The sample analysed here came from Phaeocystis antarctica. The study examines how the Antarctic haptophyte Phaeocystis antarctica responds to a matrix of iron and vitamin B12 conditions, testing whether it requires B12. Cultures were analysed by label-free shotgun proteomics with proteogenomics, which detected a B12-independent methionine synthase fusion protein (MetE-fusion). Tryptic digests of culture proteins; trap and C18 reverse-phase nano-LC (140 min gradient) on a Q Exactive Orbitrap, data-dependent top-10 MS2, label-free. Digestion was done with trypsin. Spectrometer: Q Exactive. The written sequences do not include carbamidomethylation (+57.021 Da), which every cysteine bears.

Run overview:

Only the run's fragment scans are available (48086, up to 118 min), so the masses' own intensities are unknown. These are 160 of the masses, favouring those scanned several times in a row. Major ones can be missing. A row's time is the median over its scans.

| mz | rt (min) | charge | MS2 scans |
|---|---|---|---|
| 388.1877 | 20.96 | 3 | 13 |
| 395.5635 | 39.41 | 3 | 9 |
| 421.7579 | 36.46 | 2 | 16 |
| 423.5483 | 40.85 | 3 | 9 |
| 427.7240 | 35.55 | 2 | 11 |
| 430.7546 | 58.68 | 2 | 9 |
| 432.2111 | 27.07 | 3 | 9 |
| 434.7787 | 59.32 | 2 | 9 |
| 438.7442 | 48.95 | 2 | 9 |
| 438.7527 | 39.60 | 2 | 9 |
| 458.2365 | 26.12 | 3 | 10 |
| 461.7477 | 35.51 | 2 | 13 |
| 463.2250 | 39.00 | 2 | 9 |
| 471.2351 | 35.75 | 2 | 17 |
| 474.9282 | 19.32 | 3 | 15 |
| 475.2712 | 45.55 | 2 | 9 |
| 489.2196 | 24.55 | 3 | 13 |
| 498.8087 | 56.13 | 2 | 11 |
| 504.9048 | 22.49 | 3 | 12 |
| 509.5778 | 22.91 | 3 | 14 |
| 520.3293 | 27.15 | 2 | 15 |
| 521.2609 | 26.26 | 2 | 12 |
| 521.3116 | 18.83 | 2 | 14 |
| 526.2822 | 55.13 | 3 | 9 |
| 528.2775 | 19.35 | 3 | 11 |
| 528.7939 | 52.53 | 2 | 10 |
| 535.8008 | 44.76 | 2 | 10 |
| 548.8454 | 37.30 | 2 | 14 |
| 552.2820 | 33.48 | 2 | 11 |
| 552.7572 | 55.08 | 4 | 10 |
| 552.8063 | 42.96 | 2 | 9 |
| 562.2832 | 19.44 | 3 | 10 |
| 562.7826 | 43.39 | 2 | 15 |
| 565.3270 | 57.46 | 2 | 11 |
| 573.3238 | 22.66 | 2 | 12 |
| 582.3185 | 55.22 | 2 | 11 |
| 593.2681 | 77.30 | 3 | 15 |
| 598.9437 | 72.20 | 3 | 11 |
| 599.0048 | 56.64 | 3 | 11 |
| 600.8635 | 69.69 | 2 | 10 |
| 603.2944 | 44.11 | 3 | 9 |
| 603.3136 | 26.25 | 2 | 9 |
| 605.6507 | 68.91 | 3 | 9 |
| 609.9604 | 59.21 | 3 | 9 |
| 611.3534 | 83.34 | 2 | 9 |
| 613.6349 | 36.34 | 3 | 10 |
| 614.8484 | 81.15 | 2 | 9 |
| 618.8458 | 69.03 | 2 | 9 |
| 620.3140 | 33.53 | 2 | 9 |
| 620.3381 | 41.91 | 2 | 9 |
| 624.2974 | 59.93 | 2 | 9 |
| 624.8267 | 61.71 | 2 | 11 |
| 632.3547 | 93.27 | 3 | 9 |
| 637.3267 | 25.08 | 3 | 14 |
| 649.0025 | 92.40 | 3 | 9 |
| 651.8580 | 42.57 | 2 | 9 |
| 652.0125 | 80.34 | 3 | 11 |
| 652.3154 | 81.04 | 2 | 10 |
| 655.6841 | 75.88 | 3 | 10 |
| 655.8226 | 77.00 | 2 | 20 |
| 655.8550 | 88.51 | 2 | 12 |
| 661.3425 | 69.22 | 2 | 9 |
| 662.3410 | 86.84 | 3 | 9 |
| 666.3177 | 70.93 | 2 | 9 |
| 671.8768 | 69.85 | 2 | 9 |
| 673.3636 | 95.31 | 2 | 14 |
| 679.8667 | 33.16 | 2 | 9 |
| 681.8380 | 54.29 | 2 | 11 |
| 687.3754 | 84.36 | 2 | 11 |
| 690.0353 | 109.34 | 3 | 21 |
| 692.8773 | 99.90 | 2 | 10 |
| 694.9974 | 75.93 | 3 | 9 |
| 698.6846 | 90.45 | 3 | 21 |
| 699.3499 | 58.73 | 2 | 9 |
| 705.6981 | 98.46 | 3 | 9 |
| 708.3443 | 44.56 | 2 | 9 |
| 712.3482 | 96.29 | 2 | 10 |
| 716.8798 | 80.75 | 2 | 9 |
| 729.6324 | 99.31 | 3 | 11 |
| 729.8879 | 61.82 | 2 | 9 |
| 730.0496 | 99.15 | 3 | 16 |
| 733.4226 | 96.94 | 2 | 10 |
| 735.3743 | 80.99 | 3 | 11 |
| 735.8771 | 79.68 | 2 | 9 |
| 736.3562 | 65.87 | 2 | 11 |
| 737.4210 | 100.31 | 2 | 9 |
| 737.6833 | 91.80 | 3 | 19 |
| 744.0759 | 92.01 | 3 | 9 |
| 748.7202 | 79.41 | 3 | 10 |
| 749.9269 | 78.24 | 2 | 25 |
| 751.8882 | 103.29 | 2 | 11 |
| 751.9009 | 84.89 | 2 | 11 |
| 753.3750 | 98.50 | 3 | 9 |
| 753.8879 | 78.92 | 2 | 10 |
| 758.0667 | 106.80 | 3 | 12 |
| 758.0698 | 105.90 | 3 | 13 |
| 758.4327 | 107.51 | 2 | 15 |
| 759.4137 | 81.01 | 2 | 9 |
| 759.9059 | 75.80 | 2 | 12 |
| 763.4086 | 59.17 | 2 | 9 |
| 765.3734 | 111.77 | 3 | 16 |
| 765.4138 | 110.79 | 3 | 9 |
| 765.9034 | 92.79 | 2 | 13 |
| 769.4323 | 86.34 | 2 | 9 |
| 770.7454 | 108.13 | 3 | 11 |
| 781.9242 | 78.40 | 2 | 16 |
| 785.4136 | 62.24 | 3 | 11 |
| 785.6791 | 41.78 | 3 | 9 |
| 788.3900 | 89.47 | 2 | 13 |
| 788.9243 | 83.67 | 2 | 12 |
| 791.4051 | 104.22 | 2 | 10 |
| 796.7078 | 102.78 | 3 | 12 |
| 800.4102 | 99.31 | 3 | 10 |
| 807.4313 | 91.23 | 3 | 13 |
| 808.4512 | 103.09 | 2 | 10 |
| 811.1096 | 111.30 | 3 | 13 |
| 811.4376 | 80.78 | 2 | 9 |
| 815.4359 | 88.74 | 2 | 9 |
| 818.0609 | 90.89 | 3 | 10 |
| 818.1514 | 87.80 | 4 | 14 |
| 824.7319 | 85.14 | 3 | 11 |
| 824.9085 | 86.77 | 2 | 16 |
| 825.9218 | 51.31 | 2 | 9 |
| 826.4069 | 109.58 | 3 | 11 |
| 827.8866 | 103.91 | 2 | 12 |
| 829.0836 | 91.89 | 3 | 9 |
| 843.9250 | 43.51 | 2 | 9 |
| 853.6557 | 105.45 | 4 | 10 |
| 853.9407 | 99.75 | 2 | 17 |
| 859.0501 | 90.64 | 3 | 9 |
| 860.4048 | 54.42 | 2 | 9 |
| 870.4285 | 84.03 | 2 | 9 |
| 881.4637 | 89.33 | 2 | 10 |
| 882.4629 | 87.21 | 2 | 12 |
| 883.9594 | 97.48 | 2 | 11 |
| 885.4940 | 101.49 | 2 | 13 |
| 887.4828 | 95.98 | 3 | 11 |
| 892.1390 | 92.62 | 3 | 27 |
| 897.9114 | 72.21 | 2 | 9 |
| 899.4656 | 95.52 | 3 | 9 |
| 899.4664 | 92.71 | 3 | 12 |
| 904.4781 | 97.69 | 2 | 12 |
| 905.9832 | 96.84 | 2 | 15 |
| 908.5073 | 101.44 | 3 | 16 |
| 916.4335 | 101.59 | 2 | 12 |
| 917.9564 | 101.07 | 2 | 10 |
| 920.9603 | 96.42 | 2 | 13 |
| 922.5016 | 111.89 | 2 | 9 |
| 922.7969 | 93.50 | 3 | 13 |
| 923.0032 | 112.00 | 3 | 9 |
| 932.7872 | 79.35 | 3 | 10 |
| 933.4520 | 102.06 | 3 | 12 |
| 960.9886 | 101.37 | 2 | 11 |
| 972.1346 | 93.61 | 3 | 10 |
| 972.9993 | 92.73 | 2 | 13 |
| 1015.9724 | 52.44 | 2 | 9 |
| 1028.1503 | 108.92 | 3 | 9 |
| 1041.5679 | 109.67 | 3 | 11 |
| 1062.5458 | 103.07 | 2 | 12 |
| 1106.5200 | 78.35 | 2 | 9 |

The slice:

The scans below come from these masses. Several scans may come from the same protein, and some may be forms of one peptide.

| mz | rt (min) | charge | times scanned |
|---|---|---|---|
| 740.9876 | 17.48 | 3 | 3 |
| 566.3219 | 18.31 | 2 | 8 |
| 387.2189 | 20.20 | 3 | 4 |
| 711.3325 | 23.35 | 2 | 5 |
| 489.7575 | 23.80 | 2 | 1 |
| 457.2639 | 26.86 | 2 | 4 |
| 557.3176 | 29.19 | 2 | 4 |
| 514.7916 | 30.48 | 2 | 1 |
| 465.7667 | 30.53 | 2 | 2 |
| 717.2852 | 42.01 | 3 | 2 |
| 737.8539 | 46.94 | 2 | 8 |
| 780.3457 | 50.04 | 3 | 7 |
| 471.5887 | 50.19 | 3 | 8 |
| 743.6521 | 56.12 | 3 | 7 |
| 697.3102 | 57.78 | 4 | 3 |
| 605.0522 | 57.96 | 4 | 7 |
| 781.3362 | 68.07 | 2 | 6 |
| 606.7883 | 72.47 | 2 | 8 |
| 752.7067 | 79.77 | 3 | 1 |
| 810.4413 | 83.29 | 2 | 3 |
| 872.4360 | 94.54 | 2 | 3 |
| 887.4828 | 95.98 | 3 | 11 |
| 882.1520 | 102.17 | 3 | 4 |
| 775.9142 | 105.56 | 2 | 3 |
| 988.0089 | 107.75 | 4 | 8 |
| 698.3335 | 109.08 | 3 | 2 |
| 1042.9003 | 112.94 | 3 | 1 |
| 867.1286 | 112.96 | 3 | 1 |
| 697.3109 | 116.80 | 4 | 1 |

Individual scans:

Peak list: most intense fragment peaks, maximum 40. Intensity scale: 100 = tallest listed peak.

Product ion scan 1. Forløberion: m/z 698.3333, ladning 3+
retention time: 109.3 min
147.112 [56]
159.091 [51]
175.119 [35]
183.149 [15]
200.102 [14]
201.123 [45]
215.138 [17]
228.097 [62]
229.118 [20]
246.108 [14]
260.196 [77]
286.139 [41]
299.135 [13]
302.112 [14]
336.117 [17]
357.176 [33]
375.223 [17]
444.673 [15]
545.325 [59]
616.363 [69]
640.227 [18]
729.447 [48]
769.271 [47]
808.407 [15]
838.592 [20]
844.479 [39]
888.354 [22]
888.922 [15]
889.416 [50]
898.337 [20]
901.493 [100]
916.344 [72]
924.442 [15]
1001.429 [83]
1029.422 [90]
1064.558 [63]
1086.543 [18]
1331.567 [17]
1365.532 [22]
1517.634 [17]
Peak labels:
147.112 → y1
260.196 → y2
375.223 → y3
545.325 → y5
616.363 → y6
729.447 → y7
844.479 → y8
901.493 → y9
1064.558 → y10
888.922 → y15^2
924.442 → y16^2
246.108 → b3
640.227 → b6
769.271 → b7
916.344 → b8
1029.422 → b9
228.097 → b3-H2O
299.135 → b4-H2O
898.337 → b8-H2O
1001.429 → a9
201.123 → int. DL-CO
229.118 → int. DL
286.139 → int. GDL
336.117 → int. YGD
357.176 → int. GDLA
159.091 → immonium W
Best match: SGTAWDEFIYGDLAGLDLK and a sodium ion in place of a proton (+21.982 Da), position not fixed by the fragments
Confidence: fairly high, 90%
Source protein: Flavodoxin-like domain-containing protein (PANT1444_LOCUS19329, A0A6T7TZC0)

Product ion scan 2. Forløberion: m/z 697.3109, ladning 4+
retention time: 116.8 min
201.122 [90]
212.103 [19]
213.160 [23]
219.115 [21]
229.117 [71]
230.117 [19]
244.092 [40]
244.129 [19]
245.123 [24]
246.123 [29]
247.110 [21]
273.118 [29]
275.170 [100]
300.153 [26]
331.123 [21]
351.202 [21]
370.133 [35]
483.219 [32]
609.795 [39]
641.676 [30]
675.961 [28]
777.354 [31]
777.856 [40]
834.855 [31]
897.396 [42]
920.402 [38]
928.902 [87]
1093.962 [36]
Peak labels:
275.170 → y3
609.795 → y11^2
777.354 → y14^2
834.855 → y15^2
928.902 → y17^2
1093.962 → y20^2
273.118 → b4
201.122 → y2-NH3
351.202 → y7-NH3^2
920.402 → y17-NH3^2
370.133 → b5-H2O
483.219 → b6-H2O
245.123 → a4
213.160 → int. IV
229.117 → int. DI
244.092 → int. GAD
244.129 → int. VGS
300.153 → int. ADI
331.123 → int. SGAD
777.856 → y14^2 iso1
Best match: GSGADIVGSWSTDGYDHM[Oxidation]ESK[Methyl]SVDGAK
Confidence: very low, 10%
Also possible: GSGADIVGSWSTDGYDHM[Oxidation]ESKSVD[Methyl]GAK - very low, 10%; GSGADIVGSWSTDGYDHM[Oxidation]E[Methyl]SKSVDGAK - very low, 10%; anything else - medium, 70%
Source protein: Flavodoxin-like domain-containing protein (PANT1444_LOCUS19329, A0A6T7TZC0), if the peptide is right

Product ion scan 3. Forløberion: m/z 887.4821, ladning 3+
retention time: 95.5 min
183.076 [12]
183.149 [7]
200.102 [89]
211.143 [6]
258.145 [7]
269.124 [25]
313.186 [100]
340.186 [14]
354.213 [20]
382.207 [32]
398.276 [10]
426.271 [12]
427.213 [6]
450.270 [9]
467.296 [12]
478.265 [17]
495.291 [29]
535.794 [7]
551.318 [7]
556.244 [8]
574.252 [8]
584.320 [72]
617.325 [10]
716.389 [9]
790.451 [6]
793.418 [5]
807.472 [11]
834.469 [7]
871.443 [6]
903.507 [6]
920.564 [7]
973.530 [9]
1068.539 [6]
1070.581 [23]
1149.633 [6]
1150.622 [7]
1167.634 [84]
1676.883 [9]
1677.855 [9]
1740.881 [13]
Peak labels:
617.325 → y5
716.389 → y6
973.530 → y9
1070.581 → y10
535.794 → y10^2
1167.634 → y11
584.320 → y11^2
1740.881 → y16
200.102 → b2
313.186 → b3
426.271 → b4
807.472 → b8
258.145 → y2-H2O
478.265 → y9-H2O^2
1149.633 → y11-H2O
1676.883 → y16-CH4SO
183.076 → b2-NH3
790.451 → b8-NH3
398.276 → a4
183.149 → int. IP-CO
211.143 → int. IP
269.124 → int. PGN
340.186 → int. PLE
382.207 → int. IPGN
495.291 → int. PGNIL
551.318 → int. PPGTVV
574.252 → int. PLESM[Oxidation]
Best match: AQLIPGNILPLESM[Oxidation]PPGTVVNQVEK
Confidence: fairly high, 90%
Source protein: Ribosomal protein L2 C-terminal domain-containing protein (PANT1444_LOCUS7450, A0A7S0EFU0)

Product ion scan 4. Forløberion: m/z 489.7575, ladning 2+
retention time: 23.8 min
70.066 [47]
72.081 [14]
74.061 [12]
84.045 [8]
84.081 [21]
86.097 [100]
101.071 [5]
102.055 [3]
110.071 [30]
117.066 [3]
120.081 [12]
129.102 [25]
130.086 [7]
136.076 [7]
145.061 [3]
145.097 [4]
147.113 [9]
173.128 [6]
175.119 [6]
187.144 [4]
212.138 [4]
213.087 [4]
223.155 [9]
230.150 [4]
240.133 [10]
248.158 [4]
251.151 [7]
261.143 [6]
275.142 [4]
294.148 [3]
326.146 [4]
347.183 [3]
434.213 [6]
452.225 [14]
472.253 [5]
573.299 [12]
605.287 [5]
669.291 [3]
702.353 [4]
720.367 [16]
Peak labels:
147.113 → y1
248.158 → y2
472.253 → y4
573.299 → y5
720.367 → y6
145.061 → b2
129.102 → y1-H2O
130.086 → y1-NH3
702.353 → y6-H2O
240.133 → b3-H2O
117.066 → a2
230.150 → a3
326.146 → int. TSH
74.061 → immonium T
84.081 → immonium K-NH3
86.097 → immonium L/I
110.071 → immonium H
120.081 → immonium F
Best match: GSIFTSHTK picked at isotope +1
Confidence: high, 99%
Source protein: Ribosomal protein L2 C-terminal domain-containing protein (PANT1444_LOCUS7450, A0A7S0EFU0)

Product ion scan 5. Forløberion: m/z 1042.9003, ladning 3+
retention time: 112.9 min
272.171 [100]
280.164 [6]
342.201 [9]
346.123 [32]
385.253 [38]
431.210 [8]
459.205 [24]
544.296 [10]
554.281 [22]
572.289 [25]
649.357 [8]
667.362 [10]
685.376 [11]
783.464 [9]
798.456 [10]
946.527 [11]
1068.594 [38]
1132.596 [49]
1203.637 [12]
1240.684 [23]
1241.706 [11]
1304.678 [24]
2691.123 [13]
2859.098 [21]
Peak labels:
272.171 → y2
385.253 → y3
946.527 → y8
1132.596 → y10
1203.637 → y11
1304.678 → y12
346.123 → b3
459.205 → b4
572.289 → b5
685.376 → b6
798.456 → b7
783.464 → y7-CH4SO
1068.594 → y10-CH4SO
1240.684 → y12-CH4SO
554.281 → b5-H2O
667.362 → b6-H2O
431.210 → a4
544.296 → a5
342.201 → int. DLL
Best match: TEDLLLLDVTPLSLGLETAGEVM[Oxidation]TTLIPR
Confidence: fairly high, 90%
Source protein: Heat shock protein 70 (PANT1444_LOCUS8553, A0A7S0HIU1)

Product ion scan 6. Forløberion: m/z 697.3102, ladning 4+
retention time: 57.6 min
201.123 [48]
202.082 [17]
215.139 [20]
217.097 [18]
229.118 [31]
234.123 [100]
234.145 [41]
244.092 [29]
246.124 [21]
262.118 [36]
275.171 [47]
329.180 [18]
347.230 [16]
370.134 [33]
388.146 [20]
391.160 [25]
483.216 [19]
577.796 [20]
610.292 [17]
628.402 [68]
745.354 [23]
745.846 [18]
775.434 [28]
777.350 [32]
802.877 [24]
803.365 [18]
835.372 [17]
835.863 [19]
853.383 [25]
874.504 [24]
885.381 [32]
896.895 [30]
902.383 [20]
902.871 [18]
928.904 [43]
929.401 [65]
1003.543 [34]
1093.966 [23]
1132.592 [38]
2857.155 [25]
Peak labels:
275.171 → y3
777.350 → y14^2
885.381 → y16^2
928.904 → y17^2
1093.966 → y20^2
202.082 → b3
388.146 → b5
201.123 → y2-NH3
745.354 → y14-CH4SO^2
853.383 → y16-CH4SO^2
370.134 → b5-H2O
483.216 → b6-H2O
244.092 → int. GAD
929.401 → y17^2 iso1
Best match: GSGADIVGSWSTDGYDHM[Oxidation]ESK[Methyl]SVDGAK
Confidence: very low, 10%
Also possible: GSGADIVGSWSTDGYDHM[Oxidation]ESKSVD[Methyl]GAK - very low, 10%; GSGADIVGSWSTDGYD[Methyl]HM[Oxidation]ESKSVDGAK - very low, 10%; GSGADIVGSWSTDGYDHM[Oxidation]E[Methyl]SKSVDGAK - very low, 10%; anything else - low, 60%
Source protein: Flavodoxin-like domain-containing protein (PANT1444_LOCUS19329, A0A6T7TZC0), if the peptide is right

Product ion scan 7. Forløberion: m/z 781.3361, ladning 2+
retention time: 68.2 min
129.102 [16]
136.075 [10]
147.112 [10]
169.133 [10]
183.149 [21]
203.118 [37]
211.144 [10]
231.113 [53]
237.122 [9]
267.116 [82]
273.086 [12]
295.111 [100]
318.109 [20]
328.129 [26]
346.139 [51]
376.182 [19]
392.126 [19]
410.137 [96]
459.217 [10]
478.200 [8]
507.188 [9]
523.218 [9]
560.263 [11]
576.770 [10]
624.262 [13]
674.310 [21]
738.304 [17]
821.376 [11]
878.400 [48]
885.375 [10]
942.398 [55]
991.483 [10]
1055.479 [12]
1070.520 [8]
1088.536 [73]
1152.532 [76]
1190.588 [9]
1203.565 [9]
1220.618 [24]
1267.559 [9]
Peak labels:
147.112 → y1
376.182 → y4
523.218 → y5
624.262 → y6
738.304 → y7
885.375 → y8
942.398 → y9
1055.479 → y10
1152.532 → y11
576.770 → y11^2
1267.559 → y12
295.111 → b2
410.137 → b3
507.188 → b4
129.102 → y1-H2O
459.217 → y5-CH4SO
560.263 → y6-CH4SO
674.310 → y7-CH4SO
821.376 → y8-CH4SO
878.400 → y9-CH4SO
991.483 → y10-CH4SO
1088.536 → y11-CH4SO
1203.565 → y12-CH4SO
231.113 → b2-CH4SO
346.139 → b3-CH4SO
392.126 → b3-H2O
267.116 → a2
183.149 → int. PL-CO
211.144 → int. PL
Best match: M[Oxidation]FDPLGFNTM[Oxidation]GGDK
Confidence: high, 99%
Source protein: Uncharacterized protein (PANT1444_LOCUS3795, A0A7S0E4M1)

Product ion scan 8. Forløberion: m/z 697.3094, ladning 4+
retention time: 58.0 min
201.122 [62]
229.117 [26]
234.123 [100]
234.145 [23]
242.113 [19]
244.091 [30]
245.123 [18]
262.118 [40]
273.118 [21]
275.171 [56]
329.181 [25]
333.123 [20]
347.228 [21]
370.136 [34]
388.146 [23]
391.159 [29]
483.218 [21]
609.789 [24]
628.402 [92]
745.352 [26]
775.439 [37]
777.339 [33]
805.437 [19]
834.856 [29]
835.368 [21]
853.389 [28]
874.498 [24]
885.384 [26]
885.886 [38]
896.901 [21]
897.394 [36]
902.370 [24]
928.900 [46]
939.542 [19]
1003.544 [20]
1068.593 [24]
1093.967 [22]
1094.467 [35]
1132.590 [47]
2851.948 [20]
Peak labels:
275.171 → y3
805.437 → y8
609.789 → y11^2
777.339 → y14^2
834.856 → y15^2
885.384 → y16^2
928.900 → y17^2
1093.967 → y20^2
273.118 → b4
388.146 → b5
201.122 → y2-NH3
745.352 → y14-CH4SO^2
853.389 → y16-CH4SO^2
896.901 → y17-CH4SO^2
370.136 → b5-H2O
483.218 → b6-H2O
245.123 → a4
244.091 → int. GAD
885.886 → y16^2 iso1
1094.467 → y20^2 iso1
Best match: GSGADIVGSWSTDGYDHM[Oxidation]ESK[Methyl]SVDGAK
Confidence: very low, 20%
Also possible: GSGADIVGSWSTDGYDHM[Oxidation]ESKSVD[Methyl]GAK - very low, 15%; anything else - medium, 65%
Source protein: Flavodoxin-like domain-containing protein (PANT1444_LOCUS19329, A0A6T7TZC0), if the peptide is right

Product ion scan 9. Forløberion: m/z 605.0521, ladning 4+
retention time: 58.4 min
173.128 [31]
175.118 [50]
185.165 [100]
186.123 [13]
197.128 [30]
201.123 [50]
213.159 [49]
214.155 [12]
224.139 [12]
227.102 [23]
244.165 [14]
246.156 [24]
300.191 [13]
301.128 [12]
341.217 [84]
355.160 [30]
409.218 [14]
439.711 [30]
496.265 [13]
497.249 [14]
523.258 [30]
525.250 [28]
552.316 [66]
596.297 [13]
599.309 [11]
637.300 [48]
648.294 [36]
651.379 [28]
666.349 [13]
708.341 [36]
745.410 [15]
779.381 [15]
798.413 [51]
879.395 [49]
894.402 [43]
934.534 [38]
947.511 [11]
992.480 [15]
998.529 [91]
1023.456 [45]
Peak labels:
175.118 → y1
246.156 → y2
409.218 → y3
523.258 → y4
637.300 → y5
708.341 → y6
779.381 → y7
894.402 → y8
1023.456 → y9
648.294 → y12^2
224.139 → b2-H2O
525.250 → b4-NH3
879.395 → b7-NH3
439.711 → b7-H2O^2
992.480 → b8-NH3
214.155 → a2
355.160 → int. PEQ
Best match: QLYHPEQLISGKEDAANNYAR
Confidence: high, 99%
Source protein: Tubulin alpha chain (PANT1444_LOCUS2143, A0A7S0E048)

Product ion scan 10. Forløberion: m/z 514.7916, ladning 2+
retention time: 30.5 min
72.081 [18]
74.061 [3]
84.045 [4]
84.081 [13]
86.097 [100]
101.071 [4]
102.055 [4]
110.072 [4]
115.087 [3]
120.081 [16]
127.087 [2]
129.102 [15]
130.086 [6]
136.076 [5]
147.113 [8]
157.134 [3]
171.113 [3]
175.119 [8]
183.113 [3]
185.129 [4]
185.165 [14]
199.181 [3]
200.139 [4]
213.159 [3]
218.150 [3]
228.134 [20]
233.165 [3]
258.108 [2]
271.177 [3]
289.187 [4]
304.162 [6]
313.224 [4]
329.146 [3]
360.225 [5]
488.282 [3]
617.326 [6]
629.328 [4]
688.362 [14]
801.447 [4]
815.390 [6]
Peak labels:
147.113 → y1
218.150 → y2
289.187 → y3
360.225 → y4
488.282 → y5
617.326 → y6
688.362 → y7
801.447 → y8
228.134 → b3
129.102 → y1-H2O
130.086 → y1-NH3
271.177 → y3-H2O
200.139 → a3
157.134 → int. LA-CO
171.113 → int. GL
185.129 → int. LA
258.108 → int. EQ
329.146 → int. AEQ
84.045 → immonium E-H2O
84.081 → immonium K-NH3
86.097 → immonium L/I
101.071 → immonium Q
102.055 → immonium E
Best match: GGLLAEQAAAK
Confidence: high, 99%
Source protein: GrpE protein homolog (PANT1444_LOCUS14108, A0A7S0HRU9)

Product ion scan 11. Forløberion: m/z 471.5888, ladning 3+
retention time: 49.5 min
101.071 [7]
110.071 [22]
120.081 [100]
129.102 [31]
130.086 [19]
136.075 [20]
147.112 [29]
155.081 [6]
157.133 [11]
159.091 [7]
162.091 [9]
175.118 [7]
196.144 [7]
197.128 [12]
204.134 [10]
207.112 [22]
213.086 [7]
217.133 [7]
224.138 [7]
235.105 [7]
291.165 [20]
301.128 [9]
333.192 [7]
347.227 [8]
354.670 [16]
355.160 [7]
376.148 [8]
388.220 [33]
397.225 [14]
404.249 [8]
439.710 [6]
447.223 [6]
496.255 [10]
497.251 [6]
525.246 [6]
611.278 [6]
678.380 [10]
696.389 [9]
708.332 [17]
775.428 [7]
Peak labels:
147.112 → y1
204.134 → y2
291.165 → y3
404.249 → y4
129.102 → y1-H2O
130.086 → y1-NH3
224.138 → b2-H2O
525.246 → b4-NH3
439.710 → b7-H2O^2
496.255 → b8-H2O^2
101.071 → a1
355.160 → int. PEQ
110.071 → immonium H
136.075 → immonium Y
Best match: QLYHPEQLISGK
Confidence: fairly high, 90%
Source protein: Tubulin alpha chain (PANT1444_LOCUS2143, A0A7S0E048)

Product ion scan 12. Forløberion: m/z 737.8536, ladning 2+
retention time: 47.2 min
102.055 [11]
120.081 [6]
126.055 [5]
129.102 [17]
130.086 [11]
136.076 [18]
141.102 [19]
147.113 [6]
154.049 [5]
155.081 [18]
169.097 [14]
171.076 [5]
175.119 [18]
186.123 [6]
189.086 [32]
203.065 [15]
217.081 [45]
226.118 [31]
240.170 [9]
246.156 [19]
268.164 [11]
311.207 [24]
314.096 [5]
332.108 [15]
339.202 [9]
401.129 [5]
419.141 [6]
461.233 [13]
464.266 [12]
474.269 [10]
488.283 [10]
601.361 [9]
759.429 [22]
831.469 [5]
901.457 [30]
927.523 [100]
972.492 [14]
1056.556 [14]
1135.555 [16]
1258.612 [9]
Peak labels:
175.119 → y1
246.156 → y2
488.283 → y4
601.361 → y5
759.429 → y7
927.523 → y9
464.266 → y9^2
1056.556 → y10
1258.612 → y12
217.081 → b2
419.141 → b4
401.129 → b4-H2O
189.086 → a2
141.102 → int. PA-CO
169.097 → int. PA
203.065 → int. SD
226.118 → int. PAG
314.096 → int. ESD-H2O
332.108 → int. ESD
102.055 → immonium E
Best match: SESDEPAGTILEAR
Confidence: fairly high, 95%
Source protein: GrpE protein homolog (PANT1444_LOCUS14108, A0A7S0HRU9)

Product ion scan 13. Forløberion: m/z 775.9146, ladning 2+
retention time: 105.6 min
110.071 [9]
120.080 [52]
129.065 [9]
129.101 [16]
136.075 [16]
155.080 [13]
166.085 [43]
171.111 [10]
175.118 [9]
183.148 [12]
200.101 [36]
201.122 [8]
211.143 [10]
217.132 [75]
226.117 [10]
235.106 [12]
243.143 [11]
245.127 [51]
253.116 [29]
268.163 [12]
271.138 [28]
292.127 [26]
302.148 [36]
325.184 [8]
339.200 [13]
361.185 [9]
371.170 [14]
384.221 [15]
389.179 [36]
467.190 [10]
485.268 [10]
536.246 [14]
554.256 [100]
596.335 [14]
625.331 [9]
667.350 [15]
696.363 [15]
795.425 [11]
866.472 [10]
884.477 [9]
Peak labels:
166.085 → y1
253.116 → y2
554.256 → y5
129.065 → b2
200.101 → b3
271.138 → b4
384.221 → b5
485.268 → b6
884.477 → b11
235.106 → y2-H2O
292.127 → y3-H2O
536.246 → y5-H2O
625.331 → b8-H2O
696.363 → b9-H2O
795.425 → b10-H2O
866.472 → b11-H2O
243.143 → a4
171.111 → int. AV
183.148 → int. LP-CO
211.143 → int. LP
217.132 → int. PF-CO
245.127 → int. PF
302.148 → int. PFG
389.179 → int. PFGS
120.080 → immonium F
Best match: GAAALTGTAVALPFGSF
Confidence: high, 99%
Source protein: Uncharacterized protein (PANT1444_LOCUS3795, A0A7S0E4M1)

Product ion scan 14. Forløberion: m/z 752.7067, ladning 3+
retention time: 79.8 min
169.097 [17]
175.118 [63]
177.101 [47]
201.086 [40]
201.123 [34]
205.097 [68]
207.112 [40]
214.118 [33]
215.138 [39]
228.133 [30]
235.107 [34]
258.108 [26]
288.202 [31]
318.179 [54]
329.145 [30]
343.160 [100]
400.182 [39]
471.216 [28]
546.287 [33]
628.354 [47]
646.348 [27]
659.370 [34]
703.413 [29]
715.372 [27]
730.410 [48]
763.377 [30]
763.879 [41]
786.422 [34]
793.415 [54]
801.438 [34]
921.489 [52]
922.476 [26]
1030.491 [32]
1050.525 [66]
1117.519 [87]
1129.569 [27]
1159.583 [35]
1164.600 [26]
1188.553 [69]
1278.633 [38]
Peak labels:
546.287 → y6
659.370 → y7
730.410 → y8
801.438 → y9
1129.569 → y12
214.118 → b3
343.160 → b4
201.123 → y2-NH3
258.108 → int. DAA
329.145 → int. AEQ
400.182 → int. AAEQ
Best match: AAAETAAAEQAAAAEQAAIDAAAAK
Confidence: fairly high, 90%
Source protein: Uncharacterized protein (PANT1444_LOCUS18984, A0A7S0NDP3)

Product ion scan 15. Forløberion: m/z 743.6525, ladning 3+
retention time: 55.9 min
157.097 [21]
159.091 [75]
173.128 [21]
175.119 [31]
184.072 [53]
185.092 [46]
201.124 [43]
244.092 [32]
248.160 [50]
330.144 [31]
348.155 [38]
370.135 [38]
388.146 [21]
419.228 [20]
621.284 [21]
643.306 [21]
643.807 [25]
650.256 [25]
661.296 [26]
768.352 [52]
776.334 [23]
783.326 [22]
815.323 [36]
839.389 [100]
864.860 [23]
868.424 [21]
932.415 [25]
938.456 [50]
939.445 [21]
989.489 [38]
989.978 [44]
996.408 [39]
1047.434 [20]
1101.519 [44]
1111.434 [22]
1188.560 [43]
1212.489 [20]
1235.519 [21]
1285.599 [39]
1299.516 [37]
Peak labels:
248.160 → y2
661.296 → y5
996.408 → y8
1111.434 → y9
1212.489 → y10
1299.516 → y11
650.256 → y11^2
815.323 → y14^2
864.860 → y15^2
388.146 → b5
932.415 → y8-CH4SO
1047.434 → y9-CH4SO
1235.519 → y11-CH4SO
783.326 → y14-CH4SO^2
184.072 → b3-H2O
370.135 → b5-H2O
244.092 → int. GAD
159.091 → immonium W
Best match: GSGADIVGSWSTDGYDHM[Oxidation]ESK[Methyl]
Confidence: very low, 25%
Also possible: GSGADIVGSWSTDGYDHM[Oxidation]E[Methyl]SK - very low, 10%; anything else - medium, 65%
Source protein: Flavodoxin-like domain-containing protein (PANT1444_LOCUS19329, A0A6T7TZC0), if the peptide is right

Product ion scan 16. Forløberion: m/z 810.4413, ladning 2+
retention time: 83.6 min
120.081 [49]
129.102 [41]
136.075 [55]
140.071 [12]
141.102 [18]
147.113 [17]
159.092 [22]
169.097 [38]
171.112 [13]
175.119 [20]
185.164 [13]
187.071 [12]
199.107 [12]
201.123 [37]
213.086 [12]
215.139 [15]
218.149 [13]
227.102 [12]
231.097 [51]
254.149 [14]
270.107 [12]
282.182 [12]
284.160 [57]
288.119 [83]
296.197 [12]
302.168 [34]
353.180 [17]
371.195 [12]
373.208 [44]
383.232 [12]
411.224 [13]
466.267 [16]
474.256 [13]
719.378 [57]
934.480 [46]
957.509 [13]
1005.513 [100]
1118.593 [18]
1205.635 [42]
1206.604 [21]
Peak labels:
175.119 → y1
719.378 → y7
934.480 → y9
1005.513 → y10
1118.593 → y11
1205.635 → y12
302.168 → b3
284.160 → b3-H2O
373.208 → int. SIAT
120.081 → immonium F
Best match: STILSIATNPTGFAAR
Confidence: fairly high, 90%
Source protein: Dynactin subunit 6 (PANT1444_LOCUS11543, A0A7S0EPL1)

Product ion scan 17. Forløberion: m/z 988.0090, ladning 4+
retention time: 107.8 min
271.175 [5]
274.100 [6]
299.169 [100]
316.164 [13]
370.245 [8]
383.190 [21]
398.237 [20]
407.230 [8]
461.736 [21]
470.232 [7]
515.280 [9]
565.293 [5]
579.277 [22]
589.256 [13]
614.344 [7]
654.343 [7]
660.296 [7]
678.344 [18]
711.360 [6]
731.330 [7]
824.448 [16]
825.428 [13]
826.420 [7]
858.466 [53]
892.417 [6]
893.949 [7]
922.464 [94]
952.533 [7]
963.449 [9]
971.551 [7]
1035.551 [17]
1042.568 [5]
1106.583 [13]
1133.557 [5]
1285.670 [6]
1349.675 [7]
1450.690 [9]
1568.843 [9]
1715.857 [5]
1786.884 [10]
Peak labels: nothing assigned
Best match: none found

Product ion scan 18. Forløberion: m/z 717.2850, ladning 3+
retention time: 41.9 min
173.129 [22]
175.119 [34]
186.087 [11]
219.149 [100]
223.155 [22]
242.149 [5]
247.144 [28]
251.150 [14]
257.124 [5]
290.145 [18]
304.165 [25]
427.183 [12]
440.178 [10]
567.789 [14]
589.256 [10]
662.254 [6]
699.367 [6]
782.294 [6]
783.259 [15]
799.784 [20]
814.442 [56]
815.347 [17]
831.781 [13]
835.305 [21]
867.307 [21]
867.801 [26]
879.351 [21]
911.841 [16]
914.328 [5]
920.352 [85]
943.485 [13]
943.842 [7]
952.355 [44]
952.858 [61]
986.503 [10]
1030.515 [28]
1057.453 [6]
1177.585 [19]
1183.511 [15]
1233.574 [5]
Peak labels:
175.119 → y1
290.145 → y2
782.294 → y6
879.351 → y7
440.178 → y7^2
831.781 → y13^2
867.307 → y14^2
952.355 → y16^2
247.144 → b2
304.165 → b3
589.256 → y5-CH4SO
815.347 → y7-CH4SO
1057.453 → y9-CH4SO
799.784 → y13-CH4SO^2
835.305 → y14-CH4SO^2
920.352 → y16-CH4SO^2
943.842 → y16-NH3^2
219.149 → a2
242.149 → int. GLA
867.801 → y14^2 iso1
952.858 → y16^2 iso1
Best match: FVGLACDEDNQPEM[Oxidation]SEDR with a sodium ion in place of a proton (+21.982 Da) (unlocalised)
Confidence: low, 40%
Also possible: anything else - low, 60%
Source protein: Flavodoxin-like domain-containing protein (PANT1444_LOCUS19329, A0A6T7TZC0), if the peptide is right

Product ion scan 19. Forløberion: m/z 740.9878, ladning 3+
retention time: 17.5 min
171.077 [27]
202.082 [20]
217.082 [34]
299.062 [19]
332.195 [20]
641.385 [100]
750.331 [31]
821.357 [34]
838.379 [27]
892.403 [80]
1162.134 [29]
Peak labels:
332.195 → y3
750.331 → y7
821.357 → y8
892.403 → y9
217.082 → b2
202.082 → int. NS
Best match: TDNSEPNDKNDVAASSDENKA
Confidence: fairly high, 90%
Source protein: Uncharacterized protein (PANT1444_LOCUS19154, A0A7S0I101)

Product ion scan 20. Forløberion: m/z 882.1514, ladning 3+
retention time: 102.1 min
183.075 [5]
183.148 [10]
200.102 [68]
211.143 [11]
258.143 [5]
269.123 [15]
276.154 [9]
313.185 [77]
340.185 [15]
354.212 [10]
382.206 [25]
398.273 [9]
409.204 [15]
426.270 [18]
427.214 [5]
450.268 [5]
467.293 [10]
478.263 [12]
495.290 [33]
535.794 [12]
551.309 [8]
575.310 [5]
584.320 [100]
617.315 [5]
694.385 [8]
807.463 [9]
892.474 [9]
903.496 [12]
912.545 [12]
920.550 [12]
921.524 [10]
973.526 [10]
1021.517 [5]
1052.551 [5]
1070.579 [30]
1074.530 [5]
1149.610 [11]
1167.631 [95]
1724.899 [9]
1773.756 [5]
Compared with scan 3, the neutral mass is about 15.99 Da lighter. Recurring here: scan 3's b3, b4, b8, y9, y10, y10^2, y11 and y11^2.
Peak labels:
276.154 → y2
973.526 → y9
1070.579 → y10
535.794 → y10^2
1167.631 → y11
584.320 → y11^2
200.102 → b2
313.185 → b3
426.270 → b4
694.385 → b7
807.463 → b8
920.550 → b9
258.143 → y2-H2O
478.263 → y9-H2O^2
1149.610 → y11-H2O
575.310 → y11-H2O^2
1052.551 → y20-H2O^2
183.075 → b2-NH3
398.273 → a4
183.148 → int. IP-CO
211.143 → int. IP
269.123 → int. PGN
340.185 → int. PLE
382.206 → int. IPGN
427.214 → int. PLES
495.290 → int. PGNIL
Best match: AQLIPGNILPLESMPPGTVVNQVEK
Confidence: fairly high, 90%
Source protein: Ribosomal protein L2 C-terminal domain-containing protein (PANT1444_LOCUS7450, A0A7S0EFU0)

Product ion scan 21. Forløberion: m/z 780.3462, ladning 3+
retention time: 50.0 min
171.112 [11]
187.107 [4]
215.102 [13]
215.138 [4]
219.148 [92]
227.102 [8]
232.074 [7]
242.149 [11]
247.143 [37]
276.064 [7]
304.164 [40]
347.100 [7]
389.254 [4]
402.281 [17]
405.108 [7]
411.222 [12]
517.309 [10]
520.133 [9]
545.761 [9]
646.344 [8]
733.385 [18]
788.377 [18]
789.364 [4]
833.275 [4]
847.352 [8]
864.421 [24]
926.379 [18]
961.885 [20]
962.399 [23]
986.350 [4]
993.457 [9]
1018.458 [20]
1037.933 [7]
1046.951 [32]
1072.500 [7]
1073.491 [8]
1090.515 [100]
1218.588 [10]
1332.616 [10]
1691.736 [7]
Peak labels:
402.281 → y3
517.309 → y4
646.344 → y5
733.385 → y6
864.421 → y7
993.457 → y8
1090.515 → y9
545.761 → y9^2
1218.588 → y10
1332.616 → y11
1691.736 → y14
926.379 → y15^2
961.885 → y16^2
1018.458 → y17^2
1046.951 → y18^2
247.143 → b2
304.164 → b3
1072.500 → y9-H2O
1073.491 → y9-NH3
1037.933 → y18-H2O^2
219.148 → a2
171.112 → int. GL
227.102 → int. PE
232.074 → int. AC
242.149 → int. GLA
276.064 → int. CD
347.100 → int. ACD
405.108 → int. CDE
520.133 → int. CDED
Best match: FVGLACDEDNQPEMSEDRVK
Confidence: high, 99%
Source protein: Flavodoxin-like domain-containing protein (PANT1444_LOCUS19329, A0A6T7TZC0)

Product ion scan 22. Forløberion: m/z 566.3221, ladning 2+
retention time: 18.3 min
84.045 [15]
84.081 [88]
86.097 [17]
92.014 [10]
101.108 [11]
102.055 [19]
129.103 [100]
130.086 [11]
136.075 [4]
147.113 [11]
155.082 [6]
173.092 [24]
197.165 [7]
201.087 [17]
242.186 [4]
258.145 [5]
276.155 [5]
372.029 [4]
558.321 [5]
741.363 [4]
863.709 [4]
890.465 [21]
Peak labels:
147.113 → y1
276.155 → y2
890.465 → y8
242.186 → b2
129.103 → y1-H2O
130.086 → y1-NH3
258.145 → y2-H2O
101.108 → a1
84.045 → immonium E-H2O
84.081 → immonium K-NH3
86.097 → immonium L/I
102.055 → immonium E
Best match: KLSSQQLAEK
Confidence: fairly high, 90%
Source protein: Uncharacterized protein (PANT1444_LOCUS3795, A0A7S0E4M1)

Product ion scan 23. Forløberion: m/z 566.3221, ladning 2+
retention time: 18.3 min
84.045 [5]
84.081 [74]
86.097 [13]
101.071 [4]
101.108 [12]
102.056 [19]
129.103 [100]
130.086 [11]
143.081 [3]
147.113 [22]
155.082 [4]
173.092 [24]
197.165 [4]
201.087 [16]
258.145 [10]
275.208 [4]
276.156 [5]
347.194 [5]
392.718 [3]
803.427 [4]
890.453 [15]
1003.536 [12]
The same precursor as scan 22 and at about the same time. Recurring here: scan 22's y1, y2 and y8.
Peak labels:
147.113 → y1
276.156 → y2
347.194 → y3
803.427 → y7
890.453 → y8
1003.536 → y9
129.103 → y1-H2O
130.086 → y1-NH3
258.145 → y2-H2O
101.108 → a1
84.045 → immonium E-H2O
84.081 → immonium K-NH3
86.097 → immonium L/I
101.071 → immonium Q
102.056 → immonium E
Best match: KLSSQQLAEK
Confidence: high, 99%
Source protein: Uncharacterized protein (PANT1444_LOCUS3795, A0A7S0E4M1)

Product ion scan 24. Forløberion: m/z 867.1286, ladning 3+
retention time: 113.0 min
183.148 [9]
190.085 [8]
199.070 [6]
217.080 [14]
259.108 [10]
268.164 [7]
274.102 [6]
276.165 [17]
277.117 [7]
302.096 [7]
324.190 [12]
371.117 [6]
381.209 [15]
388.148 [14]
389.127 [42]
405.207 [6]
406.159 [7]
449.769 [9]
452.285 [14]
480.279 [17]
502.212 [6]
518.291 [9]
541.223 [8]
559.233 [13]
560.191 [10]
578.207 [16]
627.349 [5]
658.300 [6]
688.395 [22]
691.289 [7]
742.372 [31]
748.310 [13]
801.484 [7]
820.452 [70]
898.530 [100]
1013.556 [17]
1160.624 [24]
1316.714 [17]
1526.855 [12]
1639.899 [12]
Peak labels: nothing assigned
Best match: no peptide assigned

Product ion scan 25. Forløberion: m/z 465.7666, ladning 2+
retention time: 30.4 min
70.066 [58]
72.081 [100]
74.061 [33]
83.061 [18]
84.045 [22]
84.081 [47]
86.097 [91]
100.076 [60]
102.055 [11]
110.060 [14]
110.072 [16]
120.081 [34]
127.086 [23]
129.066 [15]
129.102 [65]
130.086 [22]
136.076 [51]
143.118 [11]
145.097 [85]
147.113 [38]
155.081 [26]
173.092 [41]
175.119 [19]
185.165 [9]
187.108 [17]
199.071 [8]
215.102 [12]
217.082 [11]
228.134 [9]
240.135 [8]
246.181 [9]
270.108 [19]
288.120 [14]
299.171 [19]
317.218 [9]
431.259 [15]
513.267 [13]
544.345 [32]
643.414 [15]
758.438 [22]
Peak labels:
147.113 → y1
246.181 → y2
317.218 → y3
431.259 → y4
544.345 → y5
643.414 → y6
758.438 → y7
173.092 → b2
288.120 → b3
129.102 → y1-H2O
130.086 → y1-NH3
155.081 → b2-H2O
270.108 → b3-H2O
145.097 → a2
187.108 → int. DV-CO
199.071 → int. TD-H2O
215.102 → int. DV
217.082 → int. TD
228.134 → int. IN
299.171 → int. INA
72.081 → immonium V
74.061 → immonium T
84.081 → immonium K-NH3
86.097 → immonium L/I
Best match: ATDVINAVK
Confidence: high, 99%
Source protein: Small ribosomal subunit protein uS5c (rps5, G9FI76)

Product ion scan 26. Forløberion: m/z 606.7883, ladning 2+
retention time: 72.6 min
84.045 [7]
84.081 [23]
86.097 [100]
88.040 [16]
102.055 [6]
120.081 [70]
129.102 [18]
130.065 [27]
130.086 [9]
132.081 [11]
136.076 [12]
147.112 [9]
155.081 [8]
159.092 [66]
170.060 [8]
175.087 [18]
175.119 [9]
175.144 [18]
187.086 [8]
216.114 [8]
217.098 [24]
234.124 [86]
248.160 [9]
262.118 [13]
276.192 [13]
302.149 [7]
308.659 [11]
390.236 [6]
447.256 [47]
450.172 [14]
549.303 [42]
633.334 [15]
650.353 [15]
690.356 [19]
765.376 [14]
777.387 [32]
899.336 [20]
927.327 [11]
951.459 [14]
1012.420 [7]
Peak labels:
147.112 → y1
248.160 → y2
549.303 → y5
650.353 → y6
765.376 → y7
951.459 → y8
262.118 → b2
129.102 → y1-H2O
130.086 → y1-NH3
234.124 → a2
155.081 → int. PG
302.149 → int. PGF
84.081 → immonium K-NH3
88.040 → immonium D
120.081 → immonium F
159.092 → immonium W
Best match: NFWDTPGFTK
Confidence: high, 99%
Source protein: Uncharacterized protein (PANT1444_LOCUS3795, A0A7S0E4M1)

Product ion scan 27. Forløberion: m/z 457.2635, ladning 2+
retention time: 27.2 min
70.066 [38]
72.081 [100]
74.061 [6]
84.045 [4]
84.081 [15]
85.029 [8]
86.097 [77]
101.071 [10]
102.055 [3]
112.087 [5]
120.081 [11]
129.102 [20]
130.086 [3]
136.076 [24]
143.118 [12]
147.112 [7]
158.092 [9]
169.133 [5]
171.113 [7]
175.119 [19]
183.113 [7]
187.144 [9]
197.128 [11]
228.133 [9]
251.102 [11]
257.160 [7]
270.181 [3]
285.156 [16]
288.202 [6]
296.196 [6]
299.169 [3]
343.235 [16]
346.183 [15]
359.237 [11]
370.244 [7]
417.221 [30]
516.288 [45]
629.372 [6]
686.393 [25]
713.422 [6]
Peak labels:
175.119 → y1
346.183 → y4
417.221 → y5
516.288 → y6
629.372 → y7
686.393 → y8
228.133 → b3
285.156 → b4
158.092 → y1-NH3
101.071 → a2
257.160 → a4
143.118 → int. AV-CO
171.113 → int. AV
270.181 → int. VGI
72.081 → immonium V
86.097 → immonium L/I
112.087 → immonium R-NH3
Best match: GAVGIVAGGGR
Confidence: high, 99%
Source protein: Ribosomal protein L2 C-terminal domain-containing protein (PANT1444_LOCUS7450, A0A7S0EFU0)

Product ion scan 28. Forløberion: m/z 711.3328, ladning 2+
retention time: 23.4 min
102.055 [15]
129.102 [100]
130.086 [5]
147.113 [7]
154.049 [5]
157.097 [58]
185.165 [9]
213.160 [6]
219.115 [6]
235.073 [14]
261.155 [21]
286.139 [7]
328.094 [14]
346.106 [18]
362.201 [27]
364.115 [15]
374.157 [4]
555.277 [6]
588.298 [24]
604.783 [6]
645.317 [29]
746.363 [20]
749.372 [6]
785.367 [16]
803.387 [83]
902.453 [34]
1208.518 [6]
Peak labels:
147.113 → y1
261.155 → y3
362.201 → y4
588.298 → y6
645.317 → y7
746.363 → y8
803.387 → y9
902.453 → y10
157.097 → b2
286.139 → b3
130.086 → y1-NH3
785.367 → y9-H2O
555.277 → b6-CH4SO
129.102 → a2
235.073 → int. SM[Oxidation]
346.106 → int. ESM[Oxidation]-H2O
364.115 → int. ESM[Oxidation]
102.055 → immonium E
Best match: GVESM[Oxidation]VGTGPETGGK
Confidence: high, 99%
Source protein: Uncharacterized protein (PANT1444_LOCUS3795, A0A7S0E4M1)

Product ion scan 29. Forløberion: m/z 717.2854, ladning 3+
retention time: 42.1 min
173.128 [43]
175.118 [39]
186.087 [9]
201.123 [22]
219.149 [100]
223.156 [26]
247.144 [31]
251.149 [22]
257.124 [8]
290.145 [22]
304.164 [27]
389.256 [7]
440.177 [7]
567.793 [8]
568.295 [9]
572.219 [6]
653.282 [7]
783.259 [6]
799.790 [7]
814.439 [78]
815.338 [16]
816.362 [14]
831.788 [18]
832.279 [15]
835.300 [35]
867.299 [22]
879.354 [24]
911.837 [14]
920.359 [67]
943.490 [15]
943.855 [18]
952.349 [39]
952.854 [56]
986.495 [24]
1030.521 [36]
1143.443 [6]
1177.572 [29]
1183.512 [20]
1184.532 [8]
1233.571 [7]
Peak labels:
175.118 → y1
290.145 → y2
879.354 → y7
440.177 → y7^2
831.788 → y13^2
867.299 → y14^2
952.349 → y16^2
247.144 → b2
304.164 → b3
1143.443 → b10
835.300 → y14-CH4SO^2
920.359 → y16-CH4SO^2
943.855 → y16-NH3^2
219.149 → a2
952.854 → y16^2 iso1
Best match: FVGLACDEDNQPEM[Oxidation]SEDR, carrying a sodium ion in place of a proton (+21.982 Da) at an undetermined site
Confidence: low, 40%
Also possible: anything else - low, 60%
Source protein: Flavodoxin-like domain-containing protein (PANT1444_LOCUS19329, A0A6T7TZC0), if the peptide is right

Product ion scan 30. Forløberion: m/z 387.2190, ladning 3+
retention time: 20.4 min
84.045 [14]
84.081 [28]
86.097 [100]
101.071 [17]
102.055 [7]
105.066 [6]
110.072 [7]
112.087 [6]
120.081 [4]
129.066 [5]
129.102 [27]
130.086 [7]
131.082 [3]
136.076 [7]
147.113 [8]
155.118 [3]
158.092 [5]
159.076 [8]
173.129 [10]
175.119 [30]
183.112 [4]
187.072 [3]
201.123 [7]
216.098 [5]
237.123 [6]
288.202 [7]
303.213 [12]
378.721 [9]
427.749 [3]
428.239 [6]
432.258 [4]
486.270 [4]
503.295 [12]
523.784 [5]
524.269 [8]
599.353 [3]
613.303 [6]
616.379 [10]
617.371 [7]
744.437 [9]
Peak labels:
175.119 → y1
303.213 → y2
432.258 → y3
503.295 → y4
616.379 → y5
744.437 → y6
523.784 → y9^2
201.123 → b2
158.092 → y1-NH3
486.270 → y4-NH3
599.353 → y5-NH3
427.749 → y7-H2O^2
428.239 → y7-NH3^2
183.112 → b2-H2O
173.129 → a2
216.098 → int. SQ
84.045 → immonium E-H2O
84.081 → immonium K-NH3
86.097 → immonium L/I
101.071 → immonium Q
102.055 → immonium E
112.087 → immonium R-NH3
Best match: LSSQQLAEKR
Confidence: high, 99%
Source protein: Uncharacterized protein (PANT1444_LOCUS3795, A0A7S0E4M1)

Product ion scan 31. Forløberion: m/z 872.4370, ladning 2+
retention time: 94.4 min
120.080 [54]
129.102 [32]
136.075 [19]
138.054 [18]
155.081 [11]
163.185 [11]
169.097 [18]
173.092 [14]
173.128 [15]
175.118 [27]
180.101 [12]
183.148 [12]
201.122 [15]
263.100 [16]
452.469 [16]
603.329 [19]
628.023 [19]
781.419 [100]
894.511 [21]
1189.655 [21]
Peak labels: nothing assigned
Best match: no confident match

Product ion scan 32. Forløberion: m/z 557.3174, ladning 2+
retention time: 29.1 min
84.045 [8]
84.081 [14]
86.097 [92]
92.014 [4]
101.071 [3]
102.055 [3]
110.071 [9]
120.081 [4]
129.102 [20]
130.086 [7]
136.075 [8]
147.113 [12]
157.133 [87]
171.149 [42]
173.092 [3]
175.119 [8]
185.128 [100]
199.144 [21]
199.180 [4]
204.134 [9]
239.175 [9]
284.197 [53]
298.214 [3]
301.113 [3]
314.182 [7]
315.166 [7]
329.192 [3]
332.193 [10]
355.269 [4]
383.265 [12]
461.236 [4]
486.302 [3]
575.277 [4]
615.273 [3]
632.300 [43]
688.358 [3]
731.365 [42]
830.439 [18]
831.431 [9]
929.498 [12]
Peak labels:
147.113 → y1
204.134 → y2
332.193 → y3
461.236 → y4
575.277 → y5
632.300 → y6
731.365 → y7
830.439 → y8
929.498 → y9
185.128 → b2
284.197 → b3
383.265 → b4
129.102 → y1-H2O
130.086 → y1-NH3
314.182 → y3-H2O
315.166 → y3-NH3
615.273 → y6-NH3
157.133 → a2
355.269 → a4
171.149 → int. VV-CO
199.144 → int. VV
298.214 → int. VVV
301.113 → int. GNE
84.045 → immonium E-H2O
84.081 → immonium K-NH3
86.097 → immonium L/I
101.071 → immonium Q
102.055 → immonium E
Best match: AIVVVGNEQGK
Confidence: high, 99%
Source protein: Small ribosomal subunit protein uS5c (rps5, G9FI76)

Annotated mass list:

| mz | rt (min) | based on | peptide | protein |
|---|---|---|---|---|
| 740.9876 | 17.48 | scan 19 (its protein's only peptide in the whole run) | TDNSEPNDKNDVAASSDENKA | Uncharacterized protein (A0A7S0I101) (rests on one peptide) |
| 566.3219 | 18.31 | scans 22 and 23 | KLSSQQLAEK | Uncharacterized protein (A0A7S0E4M1) |
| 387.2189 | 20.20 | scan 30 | LSSQQLAEKR | Uncharacterized protein (A0A7S0E4M1) |
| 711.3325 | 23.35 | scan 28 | GVESM[Oxidation]VGTGPETGGK | Uncharacterized protein (A0A7S0E4M1) |
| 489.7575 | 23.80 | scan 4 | GSIFTSHTK picked at isotope +1 | Ribosomal protein L2 C-terminal domain-containing protein (A0A7S0EFU0) |
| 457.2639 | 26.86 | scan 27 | GAVGIVAGGGR | Ribosomal protein L2 C-terminal domain-containing protein (A0A7S0EFU0) |
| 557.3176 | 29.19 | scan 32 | AIVVVGNEQGK | rps5 |
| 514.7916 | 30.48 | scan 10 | GGLLAEQAAAK | GrpE protein homolog (A0A7S0HRU9) |
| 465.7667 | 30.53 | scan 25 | ATDVINAVK | rps5 |
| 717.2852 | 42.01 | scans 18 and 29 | FVGLACDEDNQPEM[Oxidation]SEDR and a sodium ion in place of a proton (+21.982 Da), position not fixed by the fragments (only a guess) | Flavodoxin-like domain-containing protein (A0A6T7TZC0), if the peptide is right |
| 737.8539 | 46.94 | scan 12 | SESDEPAGTILEAR | GrpE protein homolog (A0A7S0HRU9) |
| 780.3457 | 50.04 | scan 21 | FVGLACDEDNQPEMSEDRVK | Flavodoxin-like domain-containing protein (A0A6T7TZC0) |
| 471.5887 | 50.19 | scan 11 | QLYHPEQLISGK | Tubulin alpha chain (A0A7S0E048) |
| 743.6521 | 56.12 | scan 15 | GSGADIVGSWSTDGYDHM[Oxidation]ESK[Methyl] (only a guess) | Flavodoxin-like domain-containing protein (A0A6T7TZC0), if the peptide is right |
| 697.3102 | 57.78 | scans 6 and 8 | GSGADIVGSWSTDGYDHM[Oxidation]ESK[Methyl]SVDGAK (only a guess) | Flavodoxin-like domain-containing protein (A0A6T7TZC0), if the peptide is right |
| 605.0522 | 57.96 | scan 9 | QLYHPEQLISGKEDAANNYAR | Tubulin alpha chain (A0A7S0E048) |
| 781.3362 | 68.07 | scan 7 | M[Oxidation]FDPLGFNTM[Oxidation]GGDK | Uncharacterized protein (A0A7S0E4M1) |
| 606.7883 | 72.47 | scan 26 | NFWDTPGFTK | Uncharacterized protein (A0A7S0E4M1) |
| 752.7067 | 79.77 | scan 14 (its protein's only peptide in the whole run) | AAAETAAAEQAAAAEQAAIDAAAAK | Uncharacterized protein (A0A7S0NDP3) (rests on one peptide) |
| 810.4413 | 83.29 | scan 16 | STILSIATNPTGFAAR | Dynactin subunit 6 (A0A7S0EPL1) |
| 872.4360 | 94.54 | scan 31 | not assigned | - |
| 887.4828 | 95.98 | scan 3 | AQLIPGNILPLESM[Oxidation]PPGTVVNQVEK | Ribosomal protein L2 C-terminal domain-containing protein (A0A7S0EFU0) |
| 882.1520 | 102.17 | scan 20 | AQLIPGNILPLESMPPGTVVNQVEK | Ribosomal protein L2 C-terminal domain-containing protein (A0A7S0EFU0) |
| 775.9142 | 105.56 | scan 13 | GAAALTGTAVALPFGSF | Uncharacterized protein (A0A7S0E4M1) |
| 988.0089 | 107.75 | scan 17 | not assigned | - |
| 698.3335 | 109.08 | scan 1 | SGTAWDEFIYGDLAGLDLK, carrying a sodium ion in place of a proton (+21.982 Da) at an undetermined site | Flavodoxin-like domain-containing protein (A0A6T7TZC0) |
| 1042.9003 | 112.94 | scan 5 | TEDLLLLDVTPLSLGLETAGEVM[Oxidation]TTLIPR | Heat shock protein 70 (A0A7S0HIU1) |
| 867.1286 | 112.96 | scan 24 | not assigned | - |
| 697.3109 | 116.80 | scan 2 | GSGADIVGSWSTDGYDHM[Oxidation]ESK[Methyl]SVDGAK (only a guess) | Flavodoxin-like domain-containing protein (A0A6T7TZC0), if the peptide is right |

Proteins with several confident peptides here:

- Scans 1 and 21: 2 peptides of Flavodoxin-like domain-containing protein (PANT1444_LOCUS19329, A0A6T7TZC0). These scans cover residues 95-113 and 172-191 of its 204 residues. Scans 2, 6, 8, 15, 18 and 29 may belong here too.
- Scans 3, 4, 20 and 27: 3 peptides of Ribosomal protein L2 C-terminal domain-containing protein (PANT1444_LOCUS7450, A0A7S0EFU0). These scans cover residues 20-28, 101-125 and 171-181 of its 265 residues.
- Scans 7, 13, 22, 23, 26, 28 and 30: 6 peptides of Uncharacterized protein (PANT1444_LOCUS3795, A0A7S0E4M1). These scans cover residues 28-56, 157-177 and 209-225 of its 225 residues.
- Scans 9 and 11: 2 peptides of Tubulin alpha chain (PANT1444_LOCUS2143, A0A7S0E048). These scans cover residues 85-105 of its 340 residues.
- Scans 10 and 12: 2 peptides of GrpE protein homolog (PANT1444_LOCUS14108, A0A7S0HRU9). These scans cover residues 109-119 and 224-237 of its 286 residues.
- Scans 25 and 32: 2 peptides of Small ribosomal subunit protein uS5c (rps5, G9FI76). These scans cover residues 41-51 and 59-67 of its 162 residues.